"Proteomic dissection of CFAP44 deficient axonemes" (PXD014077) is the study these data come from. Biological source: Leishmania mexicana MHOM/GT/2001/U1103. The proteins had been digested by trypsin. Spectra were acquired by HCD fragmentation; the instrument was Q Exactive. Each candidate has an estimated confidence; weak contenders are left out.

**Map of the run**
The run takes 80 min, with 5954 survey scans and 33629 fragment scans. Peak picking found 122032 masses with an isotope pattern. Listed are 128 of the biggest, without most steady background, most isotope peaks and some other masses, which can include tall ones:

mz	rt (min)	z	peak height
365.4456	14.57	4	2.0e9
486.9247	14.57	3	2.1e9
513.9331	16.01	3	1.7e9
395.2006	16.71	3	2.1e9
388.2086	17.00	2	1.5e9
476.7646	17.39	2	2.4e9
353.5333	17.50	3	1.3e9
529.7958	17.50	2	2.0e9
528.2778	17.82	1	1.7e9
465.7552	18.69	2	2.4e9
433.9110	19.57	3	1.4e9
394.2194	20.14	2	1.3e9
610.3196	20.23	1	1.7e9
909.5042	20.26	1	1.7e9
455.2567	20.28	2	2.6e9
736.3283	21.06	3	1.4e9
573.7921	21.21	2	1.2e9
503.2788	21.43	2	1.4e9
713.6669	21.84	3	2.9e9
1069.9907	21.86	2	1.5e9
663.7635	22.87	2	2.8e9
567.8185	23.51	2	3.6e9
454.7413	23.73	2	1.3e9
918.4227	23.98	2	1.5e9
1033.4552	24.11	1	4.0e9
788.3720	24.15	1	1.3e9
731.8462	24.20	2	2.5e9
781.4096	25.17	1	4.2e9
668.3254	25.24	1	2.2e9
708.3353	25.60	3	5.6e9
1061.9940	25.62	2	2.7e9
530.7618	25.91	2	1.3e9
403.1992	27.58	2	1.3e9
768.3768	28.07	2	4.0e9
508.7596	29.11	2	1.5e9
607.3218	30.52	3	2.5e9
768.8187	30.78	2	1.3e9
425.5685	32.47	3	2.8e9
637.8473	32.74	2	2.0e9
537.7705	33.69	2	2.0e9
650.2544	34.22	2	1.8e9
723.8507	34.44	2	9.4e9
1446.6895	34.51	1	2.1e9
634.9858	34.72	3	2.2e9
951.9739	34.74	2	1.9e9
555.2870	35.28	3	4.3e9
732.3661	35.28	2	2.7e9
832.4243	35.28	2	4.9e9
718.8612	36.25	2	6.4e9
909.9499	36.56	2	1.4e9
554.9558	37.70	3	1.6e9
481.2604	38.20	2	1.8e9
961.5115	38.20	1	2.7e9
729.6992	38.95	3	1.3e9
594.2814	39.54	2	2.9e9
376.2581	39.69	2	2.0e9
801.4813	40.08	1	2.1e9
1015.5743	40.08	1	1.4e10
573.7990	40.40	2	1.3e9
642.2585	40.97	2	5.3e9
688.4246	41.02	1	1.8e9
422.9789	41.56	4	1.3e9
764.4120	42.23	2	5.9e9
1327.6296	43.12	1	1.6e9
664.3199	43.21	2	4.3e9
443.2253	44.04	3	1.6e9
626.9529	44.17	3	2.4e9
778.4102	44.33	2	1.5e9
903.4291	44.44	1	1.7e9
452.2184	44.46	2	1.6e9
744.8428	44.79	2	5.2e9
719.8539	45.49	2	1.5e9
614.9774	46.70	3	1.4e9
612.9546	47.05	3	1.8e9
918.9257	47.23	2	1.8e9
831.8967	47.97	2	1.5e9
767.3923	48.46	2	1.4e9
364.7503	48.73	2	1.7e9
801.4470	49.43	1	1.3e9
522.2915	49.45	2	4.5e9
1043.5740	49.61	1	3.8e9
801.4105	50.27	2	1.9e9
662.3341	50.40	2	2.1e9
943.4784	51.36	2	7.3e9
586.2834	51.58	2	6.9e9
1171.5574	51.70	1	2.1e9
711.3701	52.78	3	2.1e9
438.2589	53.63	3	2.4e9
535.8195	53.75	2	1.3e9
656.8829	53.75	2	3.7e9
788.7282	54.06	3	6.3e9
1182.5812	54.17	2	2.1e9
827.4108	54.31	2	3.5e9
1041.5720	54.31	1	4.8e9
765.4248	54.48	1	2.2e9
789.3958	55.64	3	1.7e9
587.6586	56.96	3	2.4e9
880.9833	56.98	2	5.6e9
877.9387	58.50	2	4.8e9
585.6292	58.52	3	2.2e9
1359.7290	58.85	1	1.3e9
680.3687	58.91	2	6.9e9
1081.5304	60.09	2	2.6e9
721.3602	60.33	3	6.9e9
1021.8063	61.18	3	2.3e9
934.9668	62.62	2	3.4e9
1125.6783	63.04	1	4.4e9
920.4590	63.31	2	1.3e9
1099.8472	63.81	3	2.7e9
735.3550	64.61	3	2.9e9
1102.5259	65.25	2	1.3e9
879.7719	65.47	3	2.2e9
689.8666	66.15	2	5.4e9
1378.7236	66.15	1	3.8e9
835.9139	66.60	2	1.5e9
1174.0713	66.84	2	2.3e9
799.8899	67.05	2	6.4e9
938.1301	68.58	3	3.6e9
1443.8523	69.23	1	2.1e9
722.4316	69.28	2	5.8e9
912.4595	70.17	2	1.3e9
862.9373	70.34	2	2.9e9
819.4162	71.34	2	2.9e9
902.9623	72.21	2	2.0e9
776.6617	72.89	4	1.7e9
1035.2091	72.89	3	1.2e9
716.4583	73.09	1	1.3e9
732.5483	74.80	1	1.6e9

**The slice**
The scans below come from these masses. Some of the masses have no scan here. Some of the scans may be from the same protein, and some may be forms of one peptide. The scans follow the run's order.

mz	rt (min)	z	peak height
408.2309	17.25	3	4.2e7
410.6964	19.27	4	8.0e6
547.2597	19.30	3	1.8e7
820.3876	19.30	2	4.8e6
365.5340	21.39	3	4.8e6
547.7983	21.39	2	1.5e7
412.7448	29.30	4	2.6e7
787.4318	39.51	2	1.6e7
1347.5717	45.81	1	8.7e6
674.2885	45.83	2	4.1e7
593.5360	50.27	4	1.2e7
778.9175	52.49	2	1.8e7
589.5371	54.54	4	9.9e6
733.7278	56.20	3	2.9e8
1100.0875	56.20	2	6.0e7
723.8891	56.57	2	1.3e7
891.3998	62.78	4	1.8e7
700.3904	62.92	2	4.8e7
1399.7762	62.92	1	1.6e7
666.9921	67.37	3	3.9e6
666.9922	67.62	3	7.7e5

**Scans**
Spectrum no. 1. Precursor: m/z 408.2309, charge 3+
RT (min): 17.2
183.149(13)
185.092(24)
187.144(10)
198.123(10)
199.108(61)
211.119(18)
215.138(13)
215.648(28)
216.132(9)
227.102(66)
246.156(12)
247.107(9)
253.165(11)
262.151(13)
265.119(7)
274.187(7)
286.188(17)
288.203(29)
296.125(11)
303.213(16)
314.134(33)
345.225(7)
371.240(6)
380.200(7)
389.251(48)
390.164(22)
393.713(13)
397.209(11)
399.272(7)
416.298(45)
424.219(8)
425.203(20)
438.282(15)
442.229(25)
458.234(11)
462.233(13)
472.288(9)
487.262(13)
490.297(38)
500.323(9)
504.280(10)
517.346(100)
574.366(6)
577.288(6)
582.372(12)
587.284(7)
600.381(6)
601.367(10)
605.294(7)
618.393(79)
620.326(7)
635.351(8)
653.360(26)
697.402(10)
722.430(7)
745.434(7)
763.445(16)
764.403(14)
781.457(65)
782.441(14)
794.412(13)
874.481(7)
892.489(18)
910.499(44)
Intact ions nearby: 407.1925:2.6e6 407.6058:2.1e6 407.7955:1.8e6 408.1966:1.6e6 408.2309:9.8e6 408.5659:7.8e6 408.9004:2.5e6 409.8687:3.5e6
First choice: KSPEYTTLRK (confidence 99%)
Source protein: 60S ribosomal protein L6 (LMXM_32_0720, E9B3Q4)
Assigned peaks: int. SP = 185.09, int. TL-CO = 187.14, b(2)-H2O = 198.12, b(2)-NH3 = 199.11, int. TL = 215.14, b(2) = 216.13, int. PE = 227.10, int. YT-H2O = 247.11, int. YT = 265.12, y(2)-NH3 = 286.19, int. SPE-H2O = 296.13, y(2) = 303.21, int. SPE = 314.13, int. TLR = 371.24, int. PEY = 390.16, y(3)-NH3 = 399.27, y(3) = 416.30, b(4)-H2O = 424.22, b(4)-NH3 = 425.20, b(4) = 442.23, int. TTLR = 472.29, y(4)-NH3 = 500.32, y(8)²⁺ = 504.28, y(4) = 517.35, b(5)-H2O = 587.28, y(5)-H2O = 600.38, y(5)-NH3 = 601.37, b(5) = 605.29, y(5) = 618.39, y(6)-H2O = 763.45, y(6) = 781.46, y(7)-H2O = 892.49, y(7) = 910.50

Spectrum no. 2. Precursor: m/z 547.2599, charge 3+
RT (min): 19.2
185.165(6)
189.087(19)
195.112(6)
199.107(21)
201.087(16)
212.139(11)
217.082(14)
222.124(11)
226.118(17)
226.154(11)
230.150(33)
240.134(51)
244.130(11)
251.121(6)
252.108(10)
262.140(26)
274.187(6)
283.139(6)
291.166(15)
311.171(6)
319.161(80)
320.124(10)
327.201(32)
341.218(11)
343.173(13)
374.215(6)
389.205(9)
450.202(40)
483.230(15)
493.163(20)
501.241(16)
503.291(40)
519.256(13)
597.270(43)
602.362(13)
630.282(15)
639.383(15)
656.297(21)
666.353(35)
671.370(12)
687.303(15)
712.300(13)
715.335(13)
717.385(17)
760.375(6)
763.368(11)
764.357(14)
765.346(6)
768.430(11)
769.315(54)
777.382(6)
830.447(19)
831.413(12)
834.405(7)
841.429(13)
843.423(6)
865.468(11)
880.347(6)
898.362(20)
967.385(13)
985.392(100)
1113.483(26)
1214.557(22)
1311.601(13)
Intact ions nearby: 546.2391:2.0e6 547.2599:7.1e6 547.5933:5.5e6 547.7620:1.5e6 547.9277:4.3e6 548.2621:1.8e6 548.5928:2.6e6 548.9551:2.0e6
First choice: AEKPTKSEGDFMGDK (confidence 99%)
Source protein: 60S ribosomal protein L6 (LMXM_32_0720, E9B3Q4)
Assigned peaks: int. SE-CO = 189.09, int. PT = 199.11, b(2) = 201.09, int. TK-H2O = 212.14, int. SE = 217.08, int. KP = 226.15, int. TK = 230.15, y(2)-H2O = 244.13, y(2) = 262.14, b(3)-H2O = 311.17, y(3) = 319.16, int. GDF = 320.12, int. KPT = 327.20, y(4) = 450.20, y(5) = 597.27, y(12)²⁺ = 656.30, y(6) = 712.30, y(7) = 769.32, y(8)-H2O = 880.35, y(8) = 898.36, y(9)-H2O = 967.39, y(9) = 985.39, y(10) = 1113.48, y(12) = 1311.60

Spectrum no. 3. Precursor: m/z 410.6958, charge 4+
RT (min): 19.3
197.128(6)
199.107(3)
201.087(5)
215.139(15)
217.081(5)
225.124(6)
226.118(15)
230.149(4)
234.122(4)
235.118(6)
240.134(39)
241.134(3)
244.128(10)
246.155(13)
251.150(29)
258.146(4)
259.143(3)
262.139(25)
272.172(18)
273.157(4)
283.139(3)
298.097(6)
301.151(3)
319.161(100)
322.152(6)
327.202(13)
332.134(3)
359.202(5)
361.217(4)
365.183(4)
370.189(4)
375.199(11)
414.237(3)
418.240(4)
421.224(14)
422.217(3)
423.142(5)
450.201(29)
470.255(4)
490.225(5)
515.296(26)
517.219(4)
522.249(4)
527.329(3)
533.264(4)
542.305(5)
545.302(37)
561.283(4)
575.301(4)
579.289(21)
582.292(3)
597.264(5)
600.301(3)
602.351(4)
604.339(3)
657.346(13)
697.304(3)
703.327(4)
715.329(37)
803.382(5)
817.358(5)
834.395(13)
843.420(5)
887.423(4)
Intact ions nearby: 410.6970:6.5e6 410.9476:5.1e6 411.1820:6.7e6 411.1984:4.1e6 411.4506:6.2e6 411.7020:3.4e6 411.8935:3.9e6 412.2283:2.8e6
The same neutral mass as scan 2, in a different charge state and at about the same time. Recurring here: that scan's b(2), y(2), y(3), y(4) and y(5).
First choice: AEKPTKSEGDFMGDK (confidence 90%)
Source protein: 60S ribosomal protein L6 (LMXM_32_0720, E9B3Q4)
Assigned peaks: b(2) = 201.09, y(2)-H2O = 244.13, y(2) = 262.14, y(3)-H2O = 301.15, y(3) = 319.16, int. KPT = 327.20, y(4) = 450.20, b(10)²⁺ = 522.25, y(5) = 597.26, int. PTKSEG = 600.30

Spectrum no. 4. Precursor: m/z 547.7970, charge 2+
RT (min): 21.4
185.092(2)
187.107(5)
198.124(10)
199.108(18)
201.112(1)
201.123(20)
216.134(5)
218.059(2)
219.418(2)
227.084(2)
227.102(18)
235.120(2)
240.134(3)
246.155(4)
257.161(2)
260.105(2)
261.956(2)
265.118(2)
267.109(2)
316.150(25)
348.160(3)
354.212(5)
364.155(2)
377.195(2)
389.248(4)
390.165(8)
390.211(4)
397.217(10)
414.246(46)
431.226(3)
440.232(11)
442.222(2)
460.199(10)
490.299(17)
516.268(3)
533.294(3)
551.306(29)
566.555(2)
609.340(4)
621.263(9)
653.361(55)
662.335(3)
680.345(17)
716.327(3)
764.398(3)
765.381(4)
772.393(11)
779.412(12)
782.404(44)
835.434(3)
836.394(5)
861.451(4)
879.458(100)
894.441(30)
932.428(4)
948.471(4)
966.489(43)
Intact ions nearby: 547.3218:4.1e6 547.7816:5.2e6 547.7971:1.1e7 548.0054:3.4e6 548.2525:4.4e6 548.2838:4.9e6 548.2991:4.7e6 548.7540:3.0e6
Against scan 1, this peptide measures about 128.09 Da lighter. Recurring here: that scan's b(2). Shifted by that mass, divided by the ion's charge: scan 1's y(4) to 389.25 (y(3) here), y(5) to 490.30 (y(4) here), y(6) to 653.36 (y(5) here), y(7) to 782.40 (y(6) here), y(8)²⁺ to 440.23 (y(7)²⁺ here).
First choice: KSPEYTTLR (confidence 99%)
Source protein: 60S ribosomal protein L6 (LMXM_32_0720, E9B3Q4)
Assigned peaks: int. SP = 185.09, b(2)-H2O = 198.12, b(2)-NH3 = 199.11, b(2) = 216.13, int. PE = 227.10, int. YT = 265.12, y(3) = 389.25, int. PEY = 390.17, y(7)-H2O²⁺ = 431.23, y(7)²⁺ = 440.23, y(4) = 490.30, y(5) = 653.36, y(6)-H2O = 764.40, y(6)-NH3 = 765.38, y(6) = 782.40, y(7)-H2O = 861.45, y(7) = 879.46, y(8)-H2O = 948.47, y(8) = 966.49

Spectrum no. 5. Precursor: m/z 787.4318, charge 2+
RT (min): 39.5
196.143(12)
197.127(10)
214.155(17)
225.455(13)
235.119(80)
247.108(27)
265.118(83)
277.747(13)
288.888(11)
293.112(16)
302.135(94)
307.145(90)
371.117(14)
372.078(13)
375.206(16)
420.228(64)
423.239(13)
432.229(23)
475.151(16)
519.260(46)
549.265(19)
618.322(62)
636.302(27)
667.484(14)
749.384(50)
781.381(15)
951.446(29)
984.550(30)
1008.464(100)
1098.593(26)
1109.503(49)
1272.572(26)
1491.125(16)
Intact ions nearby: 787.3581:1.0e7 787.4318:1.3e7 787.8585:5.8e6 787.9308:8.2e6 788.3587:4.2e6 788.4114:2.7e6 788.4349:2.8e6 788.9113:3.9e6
First choice: QLPHNGPLVVSGPMK (confidence 90%)
Source protein: 60S ribosomal protein L6 (LMXM_32_0720, E9B3Q4)
Assigned peaks: a(2) = 214.16, y(3) = 375.21, b(8)-H2O²⁺ = 420.23, y(4) = 432.23, y(5) = 519.26, y(6) = 618.32, y(10) = 984.55, y(11) = 1098.59
Probably mixed in: TAEYTGSDLSELC[Carbamidomethyl]K (2+), giving b(3) = 302.14, y(2) = 307.15, y(4) = 549.27, y(5) = 636.30, y(6) = 749.38, y(8) = 951.45, y(9) = 1008.46, y(11) = 1272.57

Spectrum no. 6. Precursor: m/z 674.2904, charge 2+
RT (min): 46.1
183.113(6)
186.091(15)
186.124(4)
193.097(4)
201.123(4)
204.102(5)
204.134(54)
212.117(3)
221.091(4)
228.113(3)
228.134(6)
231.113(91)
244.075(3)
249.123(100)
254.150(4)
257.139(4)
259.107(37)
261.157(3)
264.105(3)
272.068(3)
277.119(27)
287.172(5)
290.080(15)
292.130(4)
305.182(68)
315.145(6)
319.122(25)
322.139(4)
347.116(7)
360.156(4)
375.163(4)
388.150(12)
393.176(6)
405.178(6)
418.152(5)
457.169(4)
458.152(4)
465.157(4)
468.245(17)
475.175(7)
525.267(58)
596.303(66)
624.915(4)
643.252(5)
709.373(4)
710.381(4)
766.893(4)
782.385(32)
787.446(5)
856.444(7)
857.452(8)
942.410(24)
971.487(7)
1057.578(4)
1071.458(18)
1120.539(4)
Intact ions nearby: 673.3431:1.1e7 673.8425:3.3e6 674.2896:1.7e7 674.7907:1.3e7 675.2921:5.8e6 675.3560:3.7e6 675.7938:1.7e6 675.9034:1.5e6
First choice: EFEC[Carbamidomethyl]WAGYTGK (confidence 99%)
Source protein: Uncharacterized protein (LMXM_09_0010, E9AMK2)
Assigned peaks: y(2)-H2O = 186.12, int. GY-CO = 193.10, y(2) = 204.13, int. GY = 221.09, a(2) = 249.12, b(2)-H2O = 259.11, int. EC[Carbamidomethyl]-H2O = 272.07, b(2) = 277.12, y(3)-H2O = 287.17, int. EC[Carbamidomethyl] = 290.08, int. AGY = 292.13, y(3) = 305.18, int. WAG = 315.15, int. C[Carbamidomethyl]W-CO = 319.12, int. GYT = 322.14, int. C[Carbamidomethyl]W = 347.12, b(3)-H2O = 388.15, int. AGYT = 393.18, int. C[Carbamidomethyl]WA = 418.15, y(4) = 468.25, int. C[Carbamidomethyl]WAG = 475.18, y(5) = 525.27, y(6) = 596.30, y(7) = 782.39, y(8) = 942.41, y(9) = 1071.46

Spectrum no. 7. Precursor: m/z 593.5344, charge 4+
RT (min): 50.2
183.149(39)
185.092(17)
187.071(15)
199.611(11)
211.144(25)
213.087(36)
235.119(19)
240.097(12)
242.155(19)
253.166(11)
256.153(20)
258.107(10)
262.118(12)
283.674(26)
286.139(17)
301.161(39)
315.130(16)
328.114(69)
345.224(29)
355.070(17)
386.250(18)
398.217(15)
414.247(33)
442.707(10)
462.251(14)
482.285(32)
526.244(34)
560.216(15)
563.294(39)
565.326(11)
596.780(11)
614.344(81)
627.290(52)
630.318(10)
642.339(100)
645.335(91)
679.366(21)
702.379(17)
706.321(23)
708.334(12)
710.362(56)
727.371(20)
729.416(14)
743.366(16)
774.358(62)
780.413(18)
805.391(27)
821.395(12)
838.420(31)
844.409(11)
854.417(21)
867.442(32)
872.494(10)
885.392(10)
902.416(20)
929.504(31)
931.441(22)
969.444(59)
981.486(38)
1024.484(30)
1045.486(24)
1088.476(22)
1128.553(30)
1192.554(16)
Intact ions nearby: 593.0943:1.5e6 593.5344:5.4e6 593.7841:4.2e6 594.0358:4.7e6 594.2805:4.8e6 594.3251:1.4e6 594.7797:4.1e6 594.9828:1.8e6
First choice: SGRLPMPDDPLFNSTNM[Oxidation]HGLR (confidence 90%)
Source protein: Uncharacterized protein (LMXM_09_0010, E9AMK2)
Assigned peaks: b(5)²⁺ = 256.15, b(3) = 301.16, int. PDD = 328.11, y(3) = 345.22, a(4) = 386.25, b(4) = 414.25, y(4) = 482.29, y(10)²⁺ = 596.78, a(6) = 614.34, b(6) = 642.34, y(6)-CH4SO = 679.37, y(6) = 743.37, y(7)-CH4SO = 780.41, y(7) = 844.41, b(8) = 854.42, y(8)-CH4SO = 867.44, y(8) = 931.44, b(9) = 969.44, y(9)-CH4SO = 981.49, y(9) = 1045.49, y(10)-CH4SO = 1128.55, y(10) = 1192.55
Probably mixed in: VGEQFTGM[Oxidation]FR (2+), giving b(3) = 286.14, y(4) = 526.24, y(5) = 627.29, y(6) = 774.36, y(7) = 902.42, y(9) = 1088.48

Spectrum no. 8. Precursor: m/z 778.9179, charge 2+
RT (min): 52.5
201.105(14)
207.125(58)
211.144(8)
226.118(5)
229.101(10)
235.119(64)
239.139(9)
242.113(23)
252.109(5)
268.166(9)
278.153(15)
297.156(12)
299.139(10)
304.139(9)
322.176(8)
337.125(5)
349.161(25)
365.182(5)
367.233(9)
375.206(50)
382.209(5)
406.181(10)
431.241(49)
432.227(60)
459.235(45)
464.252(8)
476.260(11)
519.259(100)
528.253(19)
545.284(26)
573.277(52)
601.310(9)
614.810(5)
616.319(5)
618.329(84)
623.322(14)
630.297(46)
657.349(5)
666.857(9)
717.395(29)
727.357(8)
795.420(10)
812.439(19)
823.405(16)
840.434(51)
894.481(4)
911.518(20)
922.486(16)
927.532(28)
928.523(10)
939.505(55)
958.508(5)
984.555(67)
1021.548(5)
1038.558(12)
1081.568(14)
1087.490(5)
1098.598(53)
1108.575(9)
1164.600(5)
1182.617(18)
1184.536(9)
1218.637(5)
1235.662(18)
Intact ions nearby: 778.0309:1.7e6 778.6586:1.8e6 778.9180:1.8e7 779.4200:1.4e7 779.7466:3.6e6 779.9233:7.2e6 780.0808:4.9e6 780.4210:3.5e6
Relative to scan 5, this peptide measures about 17.03 Da lighter. Recurring here: scan 5's y(3), y(4), y(5), y(6), y(10) and y(11).
First choice: [Gln->pyro-Glu]-QLPHNGPLVVSGPMK (confidence 99%)
Source protein: 60S ribosomal protein L6 (LMXM_32_0720, E9B3Q4)
Assigned peaks: int. PM-CO = 201.11, int. PH-CO = 207.13, int. LP = 211.14, int. PM = 229.10, int. PH = 235.12, int. SGP = 242.11, int. HN = 252.11, int. GPL = 268.17, y(2) = 278.15, b(3) = 322.18, int. PHN = 349.16, int. GPLV = 367.23, y(3) = 375.21, int. NGPL = 382.21, int. PHNG = 406.18, a(4) = 431.24, y(4) = 432.23, b(4) = 459.24, y(5) = 519.26, a(5) = 545.28, b(5) = 573.28, int. PHNGPL = 616.32, y(6) = 618.33, b(6) = 630.30, y(13)²⁺ = 666.86, y(7) = 717.40, b(7) = 727.36, a(8) = 812.44, b(8)-NH3 = 823.41, b(8) = 840.43, b(9)-NH3 = 922.49, y(9) = 927.53, b(9) = 939.51, y(10) = 984.56, b(10)-NH3 = 1021.55, y(11)-NH3 = 1081.57, y(11) = 1098.60, b(11)-NH3 = 1108.58, b(12) = 1182.62, y(12)-NH3 = 1218.64, y(12) = 1235.66

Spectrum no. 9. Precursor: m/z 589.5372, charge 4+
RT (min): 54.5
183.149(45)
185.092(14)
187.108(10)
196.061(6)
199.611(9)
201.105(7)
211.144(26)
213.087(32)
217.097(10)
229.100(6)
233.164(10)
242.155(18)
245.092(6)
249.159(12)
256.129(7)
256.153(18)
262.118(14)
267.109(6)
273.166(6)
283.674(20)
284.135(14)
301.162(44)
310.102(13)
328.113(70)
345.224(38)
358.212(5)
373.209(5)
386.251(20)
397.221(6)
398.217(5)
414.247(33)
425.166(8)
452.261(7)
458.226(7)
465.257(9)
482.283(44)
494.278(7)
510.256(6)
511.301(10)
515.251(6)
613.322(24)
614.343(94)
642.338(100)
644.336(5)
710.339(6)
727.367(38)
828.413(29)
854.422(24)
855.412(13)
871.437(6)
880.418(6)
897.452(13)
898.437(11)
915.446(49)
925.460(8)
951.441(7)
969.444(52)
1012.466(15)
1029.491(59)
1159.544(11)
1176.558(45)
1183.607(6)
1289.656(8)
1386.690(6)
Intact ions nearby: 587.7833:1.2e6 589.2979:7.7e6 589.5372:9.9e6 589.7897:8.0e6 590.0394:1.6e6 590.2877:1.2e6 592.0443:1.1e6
Relative to scan 7, this peptide measures about 15.99 Da lighter. Recurring here: that scan's b(3), b(4), b(5)²⁺, b(6), b(8), b(9), y(3) and y(4). Shifted by that mass: scan 7's y(6) to 727.37, y(7) to 828.41, y(8) to 915.45, y(9) to 1029.49, y(10) to 1176.56.
First choice: SGRLPMPDDPLFNSTNMHGLR (confidence 99%)
Source protein: Uncharacterized protein (LMXM_09_0010, E9AMK2)
Assigned peaks: int. LP-CO = 183.15, int. PD-CO = 185.09, int. PM-CO = 201.11, int. LP = 211.14, int. PD = 213.09, int. PM = 229.10, b(5)²⁺ = 256.15, int. FN = 262.12, a(3) = 273.17, b(3)-NH3 = 284.14, b(3) = 301.16, int. PDD = 328.11, y(3) = 345.22, int. PLF = 358.21, a(4) = 386.25, b(4)-NH3 = 397.22, b(4) = 414.25, int. PDDP = 425.17, y(8)²⁺ = 458.23, y(4)-NH3 = 465.26, y(4) = 482.28, b(5)-NH3 = 494.28, b(5) = 511.30, y(9)²⁺ = 515.25, y(5) = 613.32, a(6) = 614.34, b(6) = 642.34, y(6)-NH3 = 710.34, y(6) = 727.37, y(7) = 828.41, b(8) = 854.42, y(8) = 915.45, b(9)-H2O = 951.44, b(9) = 969.44, y(9)-NH3 = 1012.47, y(9) = 1029.49, y(10) = 1176.56, y(12) = 1386.69

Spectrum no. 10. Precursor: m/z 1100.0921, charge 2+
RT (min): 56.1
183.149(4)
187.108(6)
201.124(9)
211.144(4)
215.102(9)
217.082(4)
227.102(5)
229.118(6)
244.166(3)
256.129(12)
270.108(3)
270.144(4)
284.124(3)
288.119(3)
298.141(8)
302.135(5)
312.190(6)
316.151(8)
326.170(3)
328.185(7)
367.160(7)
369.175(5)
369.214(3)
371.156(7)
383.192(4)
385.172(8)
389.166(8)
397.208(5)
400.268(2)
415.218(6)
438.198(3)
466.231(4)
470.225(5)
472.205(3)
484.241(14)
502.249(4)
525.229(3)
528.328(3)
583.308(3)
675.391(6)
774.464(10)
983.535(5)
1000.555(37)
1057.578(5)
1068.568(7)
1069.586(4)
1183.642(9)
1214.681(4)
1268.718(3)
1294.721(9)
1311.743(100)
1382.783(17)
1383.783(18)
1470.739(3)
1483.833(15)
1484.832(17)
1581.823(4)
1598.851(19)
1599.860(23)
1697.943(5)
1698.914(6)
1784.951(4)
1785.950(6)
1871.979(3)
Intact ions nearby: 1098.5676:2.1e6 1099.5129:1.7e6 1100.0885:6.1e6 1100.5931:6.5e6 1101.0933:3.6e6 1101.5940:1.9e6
First choice: VDISSVDTAPITPEVFQRPK (confidence 99%)
Source protein: 60S ribosomal protein L6 (LMXM_32_0720, E9B3Q4)
Assigned peaks: int. PI-CO = 183.15, a(2) = 187.11, int. IS = 201.12, int. PI = 211.14, b(2) = 215.10, int. DT = 217.08, int. PE = 227.10, int. DI = 229.12, y(2) = 244.17, int. DTA-H2O = 270.11, int. TAP = 270.14, int. SVD-H2O = 284.12, int. DTA = 288.12, int. DIS-H2O = 298.14, int. SVD = 302.14, int. PIT = 312.19, int. DIS = 316.15, int. PEV = 326.17, b(3) = 328.19, int. DTAP = 385.17, int. SSVD = 389.17, b(4)-H2O = 397.21, y(3) = 400.27, b(4) = 415.22, b(5)-H2O = 484.24, b(5) = 502.25, y(4) = 528.33, b(6)-H2O = 583.31, y(5) = 675.39, y(6) = 774.46, y(8)-NH3 = 983.54, y(8) = 1000.56, y(10) = 1214.68, y(11)-NH3 = 1294.72, y(11) = 1311.74, y(12) = 1382.78, y(12) iso1 = 1383.78, y(13) = 1483.83, y(13) iso1 = 1484.83, y(14)-NH3 = 1581.82, y(14) = 1598.85, y(14) iso1 = 1599.86, y(15) = 1697.94, y(16) = 1784.95, y(16) iso1 = 1785.95, y(17) = 1871.98

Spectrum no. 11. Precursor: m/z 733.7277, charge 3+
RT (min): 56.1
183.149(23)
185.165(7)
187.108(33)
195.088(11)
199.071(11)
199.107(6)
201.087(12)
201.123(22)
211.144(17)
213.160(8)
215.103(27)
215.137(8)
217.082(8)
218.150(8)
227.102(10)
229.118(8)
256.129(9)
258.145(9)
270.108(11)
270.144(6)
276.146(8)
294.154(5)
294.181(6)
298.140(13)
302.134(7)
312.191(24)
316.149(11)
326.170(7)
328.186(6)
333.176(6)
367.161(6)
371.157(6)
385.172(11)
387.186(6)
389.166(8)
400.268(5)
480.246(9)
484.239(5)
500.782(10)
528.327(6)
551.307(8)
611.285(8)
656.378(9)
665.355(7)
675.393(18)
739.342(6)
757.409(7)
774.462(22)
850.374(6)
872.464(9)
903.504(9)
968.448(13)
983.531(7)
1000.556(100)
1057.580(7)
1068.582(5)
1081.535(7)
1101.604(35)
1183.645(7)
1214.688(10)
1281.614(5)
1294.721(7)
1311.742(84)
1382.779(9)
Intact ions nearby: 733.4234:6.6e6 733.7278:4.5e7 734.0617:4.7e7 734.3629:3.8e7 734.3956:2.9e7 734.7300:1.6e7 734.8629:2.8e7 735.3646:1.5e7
The same neutral mass as scan 10, at another charge and at about the same time. Recurring here: scan 10's y(3), y(4), y(5), y(6), y(8), y(10), y(11) and y(12).
First choice: VDISSVDTAPITPEVFQRPK (confidence 99%)
Source protein: 60S ribosomal protein L6 (LMXM_32_0720, E9B3Q4)
Assigned peaks: int. PI-CO = 183.15, a(2) = 187.11, int. DT-H2O = 199.07, int. TP = 199.11, int. IS = 201.12, int. PI = 211.14, b(2) = 215.10, int. IT = 215.14, int. DT = 217.08, int. PE = 227.10, int. DI = 229.12, int. TAP = 270.14, int. PIT-H2O = 294.18, int. DIS-H2O = 298.14, int. SVD = 302.13, int. PIT = 312.19, int. DIS = 316.15, int. PEV = 326.17, b(3) = 328.19, int. DTAP = 385.17, int. VDTA = 387.19, int. SSVD = 389.17, y(3) = 400.27, b(5)-H2O = 484.24, y(8)²⁺ = 500.78, y(4) = 528.33, y(9)²⁺ = 551.31, y(11)²⁺ = 656.38, y(5) = 675.39, y(6) = 774.46, y(7) = 903.50, y(8)-NH3 = 983.53, y(8) = 1000.56, y(9) = 1101.60, y(10) = 1214.69, y(11)-NH3 = 1294.72, y(11) = 1311.74, y(12) = 1382.78

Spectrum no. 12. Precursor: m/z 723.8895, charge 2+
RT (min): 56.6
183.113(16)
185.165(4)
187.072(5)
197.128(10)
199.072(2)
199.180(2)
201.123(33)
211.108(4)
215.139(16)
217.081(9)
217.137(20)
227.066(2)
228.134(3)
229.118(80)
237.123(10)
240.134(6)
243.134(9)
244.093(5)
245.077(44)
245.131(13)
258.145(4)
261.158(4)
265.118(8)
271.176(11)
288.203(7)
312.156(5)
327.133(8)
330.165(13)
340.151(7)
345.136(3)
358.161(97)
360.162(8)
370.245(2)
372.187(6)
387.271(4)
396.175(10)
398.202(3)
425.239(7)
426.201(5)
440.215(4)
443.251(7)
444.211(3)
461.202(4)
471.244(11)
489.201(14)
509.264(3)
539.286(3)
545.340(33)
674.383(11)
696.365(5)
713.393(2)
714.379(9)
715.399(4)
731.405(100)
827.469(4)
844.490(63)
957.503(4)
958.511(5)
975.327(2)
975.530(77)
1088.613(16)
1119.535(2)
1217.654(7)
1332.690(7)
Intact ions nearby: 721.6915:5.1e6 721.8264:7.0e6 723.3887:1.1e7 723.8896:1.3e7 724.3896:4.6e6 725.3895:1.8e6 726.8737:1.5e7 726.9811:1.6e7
First choice: not identified

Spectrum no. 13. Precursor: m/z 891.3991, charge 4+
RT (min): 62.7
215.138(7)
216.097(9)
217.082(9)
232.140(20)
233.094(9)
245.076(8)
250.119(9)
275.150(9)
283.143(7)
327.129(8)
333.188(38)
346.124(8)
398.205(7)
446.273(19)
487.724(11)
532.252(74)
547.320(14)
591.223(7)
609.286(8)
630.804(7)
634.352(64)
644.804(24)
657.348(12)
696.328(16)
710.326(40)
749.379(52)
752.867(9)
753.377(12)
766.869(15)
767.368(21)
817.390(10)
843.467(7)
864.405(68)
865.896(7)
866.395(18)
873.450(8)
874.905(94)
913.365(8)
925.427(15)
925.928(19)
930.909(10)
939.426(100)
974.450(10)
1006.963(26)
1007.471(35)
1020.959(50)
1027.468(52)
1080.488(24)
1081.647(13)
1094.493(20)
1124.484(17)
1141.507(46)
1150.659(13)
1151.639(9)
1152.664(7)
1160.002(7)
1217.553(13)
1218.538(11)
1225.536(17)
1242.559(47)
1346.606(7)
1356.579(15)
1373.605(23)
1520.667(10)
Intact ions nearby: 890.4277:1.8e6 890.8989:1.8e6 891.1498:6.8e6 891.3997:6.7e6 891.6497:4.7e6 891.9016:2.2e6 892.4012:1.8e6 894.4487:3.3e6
First choice: no reliable match

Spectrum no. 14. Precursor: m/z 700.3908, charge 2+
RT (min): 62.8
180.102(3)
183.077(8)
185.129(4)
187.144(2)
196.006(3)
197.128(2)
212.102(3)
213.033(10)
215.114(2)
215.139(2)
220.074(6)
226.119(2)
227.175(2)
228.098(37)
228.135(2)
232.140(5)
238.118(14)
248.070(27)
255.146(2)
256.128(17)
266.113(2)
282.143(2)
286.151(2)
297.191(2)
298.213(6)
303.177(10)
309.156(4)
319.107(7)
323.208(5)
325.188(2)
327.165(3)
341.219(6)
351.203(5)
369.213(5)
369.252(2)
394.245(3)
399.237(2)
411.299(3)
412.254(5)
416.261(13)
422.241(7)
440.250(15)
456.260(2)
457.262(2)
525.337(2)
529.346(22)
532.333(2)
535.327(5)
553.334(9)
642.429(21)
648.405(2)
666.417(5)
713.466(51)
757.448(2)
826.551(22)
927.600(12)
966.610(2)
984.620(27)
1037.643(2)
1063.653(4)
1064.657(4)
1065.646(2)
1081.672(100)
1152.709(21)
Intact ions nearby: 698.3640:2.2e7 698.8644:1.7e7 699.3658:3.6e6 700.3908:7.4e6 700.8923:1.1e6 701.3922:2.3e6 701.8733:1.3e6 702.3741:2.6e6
First choice: SC[Carbamidomethyl]APGTIAIILAGR (confidence 99%)
Source protein: 60S ribosomal protein L6 (LMXM_32_0720, E9B3Q4)
Assigned peaks: int. IA = 185.13, int. TI-CO = 187.14, int. TI-H2O = 197.13, y(2)-NH3 = 215.11, int. TI = 215.14, a(2) = 220.07, int. APG = 226.12, int. II = 227.18, y(2) = 232.14, int. PGT-H2O = 238.12, b(2) = 248.07, int. PGT = 256.13, y(3)-NH3 = 286.15, int. IAI = 298.21, y(3) = 303.18, b(3) = 319.11, int. APGT = 327.17, int. PGTI = 369.21, y(4)-NH3 = 399.24, int. IAII = 411.30, y(4) = 416.26, int. PGTIA = 440.25, y(5) = 529.35, y(11)-H2O²⁺ = 532.33, int. PGTIAI = 553.33, y(6) = 642.43, y(7) = 713.47, y(8) = 826.55, y(9) = 927.60, y(10)-H2O = 966.61, y(10) = 984.62, y(11)-H2O = 1063.65, y(11)-H2O iso1 = 1064.66, y(11) = 1081.67, y(12) = 1152.71

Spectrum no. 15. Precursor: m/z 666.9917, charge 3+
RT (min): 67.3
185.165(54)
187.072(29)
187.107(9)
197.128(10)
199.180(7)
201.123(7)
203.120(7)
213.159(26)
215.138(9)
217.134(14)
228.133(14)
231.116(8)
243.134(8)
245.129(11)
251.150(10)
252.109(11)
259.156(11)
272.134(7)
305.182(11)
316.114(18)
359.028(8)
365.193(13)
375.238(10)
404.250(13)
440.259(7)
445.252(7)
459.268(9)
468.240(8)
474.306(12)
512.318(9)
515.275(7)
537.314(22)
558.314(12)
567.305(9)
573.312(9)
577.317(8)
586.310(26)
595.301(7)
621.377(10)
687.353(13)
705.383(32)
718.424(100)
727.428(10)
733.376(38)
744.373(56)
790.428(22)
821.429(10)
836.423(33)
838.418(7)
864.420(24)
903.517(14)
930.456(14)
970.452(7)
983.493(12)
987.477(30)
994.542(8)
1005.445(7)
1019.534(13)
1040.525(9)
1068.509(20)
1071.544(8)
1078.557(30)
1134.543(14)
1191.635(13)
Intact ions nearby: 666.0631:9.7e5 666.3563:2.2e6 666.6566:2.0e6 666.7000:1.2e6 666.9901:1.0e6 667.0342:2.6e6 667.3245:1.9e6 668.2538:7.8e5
First choice: RFPGGAFMFGWGNNGLNR picked at isotope +1 (confidence 99%)
Source protein: Uncharacterized protein (LMXM_09_0010, E9AMK2)
Assigned peaks: y(2)-NH3 = 272.13, y(4) = 459.27, b(5) = 515.28, a(6) = 558.31, y(5) = 573.31, b(6) = 586.31, y(6) = 687.35, a(7) = 705.38, b(7) = 733.38, y(7) = 744.37, a(8) = 836.42, b(8) = 864.42, y(8) = 930.46, y(9)-NH3 = 970.45, y(9) = 987.48, b(10) = 1068.51, y(10) = 1134.54

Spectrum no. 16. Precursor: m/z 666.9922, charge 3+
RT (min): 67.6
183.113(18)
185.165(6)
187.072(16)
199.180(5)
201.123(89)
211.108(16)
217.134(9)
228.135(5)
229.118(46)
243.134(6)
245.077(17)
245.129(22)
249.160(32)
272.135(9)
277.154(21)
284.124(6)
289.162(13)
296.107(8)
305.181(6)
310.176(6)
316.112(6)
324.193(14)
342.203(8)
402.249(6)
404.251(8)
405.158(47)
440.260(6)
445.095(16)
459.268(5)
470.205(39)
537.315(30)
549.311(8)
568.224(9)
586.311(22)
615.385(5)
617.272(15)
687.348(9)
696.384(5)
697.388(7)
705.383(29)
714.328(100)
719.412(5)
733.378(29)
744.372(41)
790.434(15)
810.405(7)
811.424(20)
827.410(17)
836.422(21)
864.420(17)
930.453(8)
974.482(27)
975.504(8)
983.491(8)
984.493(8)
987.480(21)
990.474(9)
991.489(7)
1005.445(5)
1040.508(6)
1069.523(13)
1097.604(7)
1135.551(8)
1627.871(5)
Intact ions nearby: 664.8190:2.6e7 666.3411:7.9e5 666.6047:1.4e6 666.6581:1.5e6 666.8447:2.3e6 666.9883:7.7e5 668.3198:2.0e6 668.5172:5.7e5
First choice: RFPGGAFMFGWGNNGLNR picked at isotope +1 (confidence 99%)
Source protein: Uncharacterized protein (LMXM_09_0010, E9AMK2)
Assigned peaks: y(2)-NH3 = 272.14, y(2) = 289.16, y(3) = 402.25, y(4) = 459.27, b(6) = 586.31, y(6) = 687.35, a(7) = 705.38, b(7) = 733.38, y(7) = 744.37, a(8) = 836.42, b(8) = 864.42, y(8) = 930.45, y(9) = 987.48

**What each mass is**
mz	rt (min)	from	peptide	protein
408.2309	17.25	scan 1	KSPEYTTLRK	60S ribosomal protein L6 (E9B3Q4)
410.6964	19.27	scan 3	AEKPTKSEGDFMGDK	60S ribosomal protein L6 (E9B3Q4)
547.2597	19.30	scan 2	AEKPTKSEGDFMGDK	60S ribosomal protein L6 (E9B3Q4)
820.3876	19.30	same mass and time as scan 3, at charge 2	AEKPTKSEGDFMGDK	60S ribosomal protein L6 (E9B3Q4)
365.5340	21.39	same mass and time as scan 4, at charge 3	KSPEYTTLR	60S ribosomal protein L6 (E9B3Q4)
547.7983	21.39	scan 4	KSPEYTTLR	60S ribosomal protein L6 (E9B3Q4)
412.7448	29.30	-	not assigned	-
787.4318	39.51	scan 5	QLPHNGPLVVSGPMK	60S ribosomal protein L6 (E9B3Q4)
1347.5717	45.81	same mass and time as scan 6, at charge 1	EFEC[Carbamidomethyl]WAGYTGK	Uncharacterized protein (E9AMK2)
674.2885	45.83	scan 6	EFEC[Carbamidomethyl]WAGYTGK	Uncharacterized protein (E9AMK2)
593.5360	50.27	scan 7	SGRLPMPDDPLFNSTNM[Oxidation]HGLR	Uncharacterized protein (E9AMK2)
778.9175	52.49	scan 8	[Gln->pyro-Glu]-QLPHNGPLVVSGPMK	60S ribosomal protein L6 (E9B3Q4)
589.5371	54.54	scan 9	SGRLPMPDDPLFNSTNMHGLR	Uncharacterized protein (E9AMK2)
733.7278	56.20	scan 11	VDISSVDTAPITPEVFQRPK	60S ribosomal protein L6 (E9B3Q4)
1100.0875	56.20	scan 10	VDISSVDTAPITPEVFQRPK	60S ribosomal protein L6 (E9B3Q4)
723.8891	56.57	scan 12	not assigned	-
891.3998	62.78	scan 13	not assigned	-
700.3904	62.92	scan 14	SC[Carbamidomethyl]APGTIAIILAGR	60S ribosomal protein L6 (E9B3Q4)
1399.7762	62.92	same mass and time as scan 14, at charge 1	SC[Carbamidomethyl]APGTIAIILAGR	60S ribosomal protein L6 (E9B3Q4)
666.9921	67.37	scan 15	RFPGGAFMFGWGNNGLNR picked at isotope +1	Uncharacterized protein (E9AMK2)
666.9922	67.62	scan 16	RFPGGAFMFGWGNNGLNR picked at isotope +1	Uncharacterized protein (E9AMK2)

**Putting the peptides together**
- Scans 1, 2, 3, 4, 5, 8, 10, 11 and 14: 6 peptides of 60S ribosomal protein L6 (LMXM_32_0720, E9B3Q4). These scans cover residues 22-45, 56-70 and 91-125 of its 195 residues.
- Scans 6, 7, 9, 15 and 16: 3 peptides of Uncharacterized protein (LMXM_09_0010, E9AMK2). These scans cover residues 6-26, 70-87 and 93-103 of its 107 residues.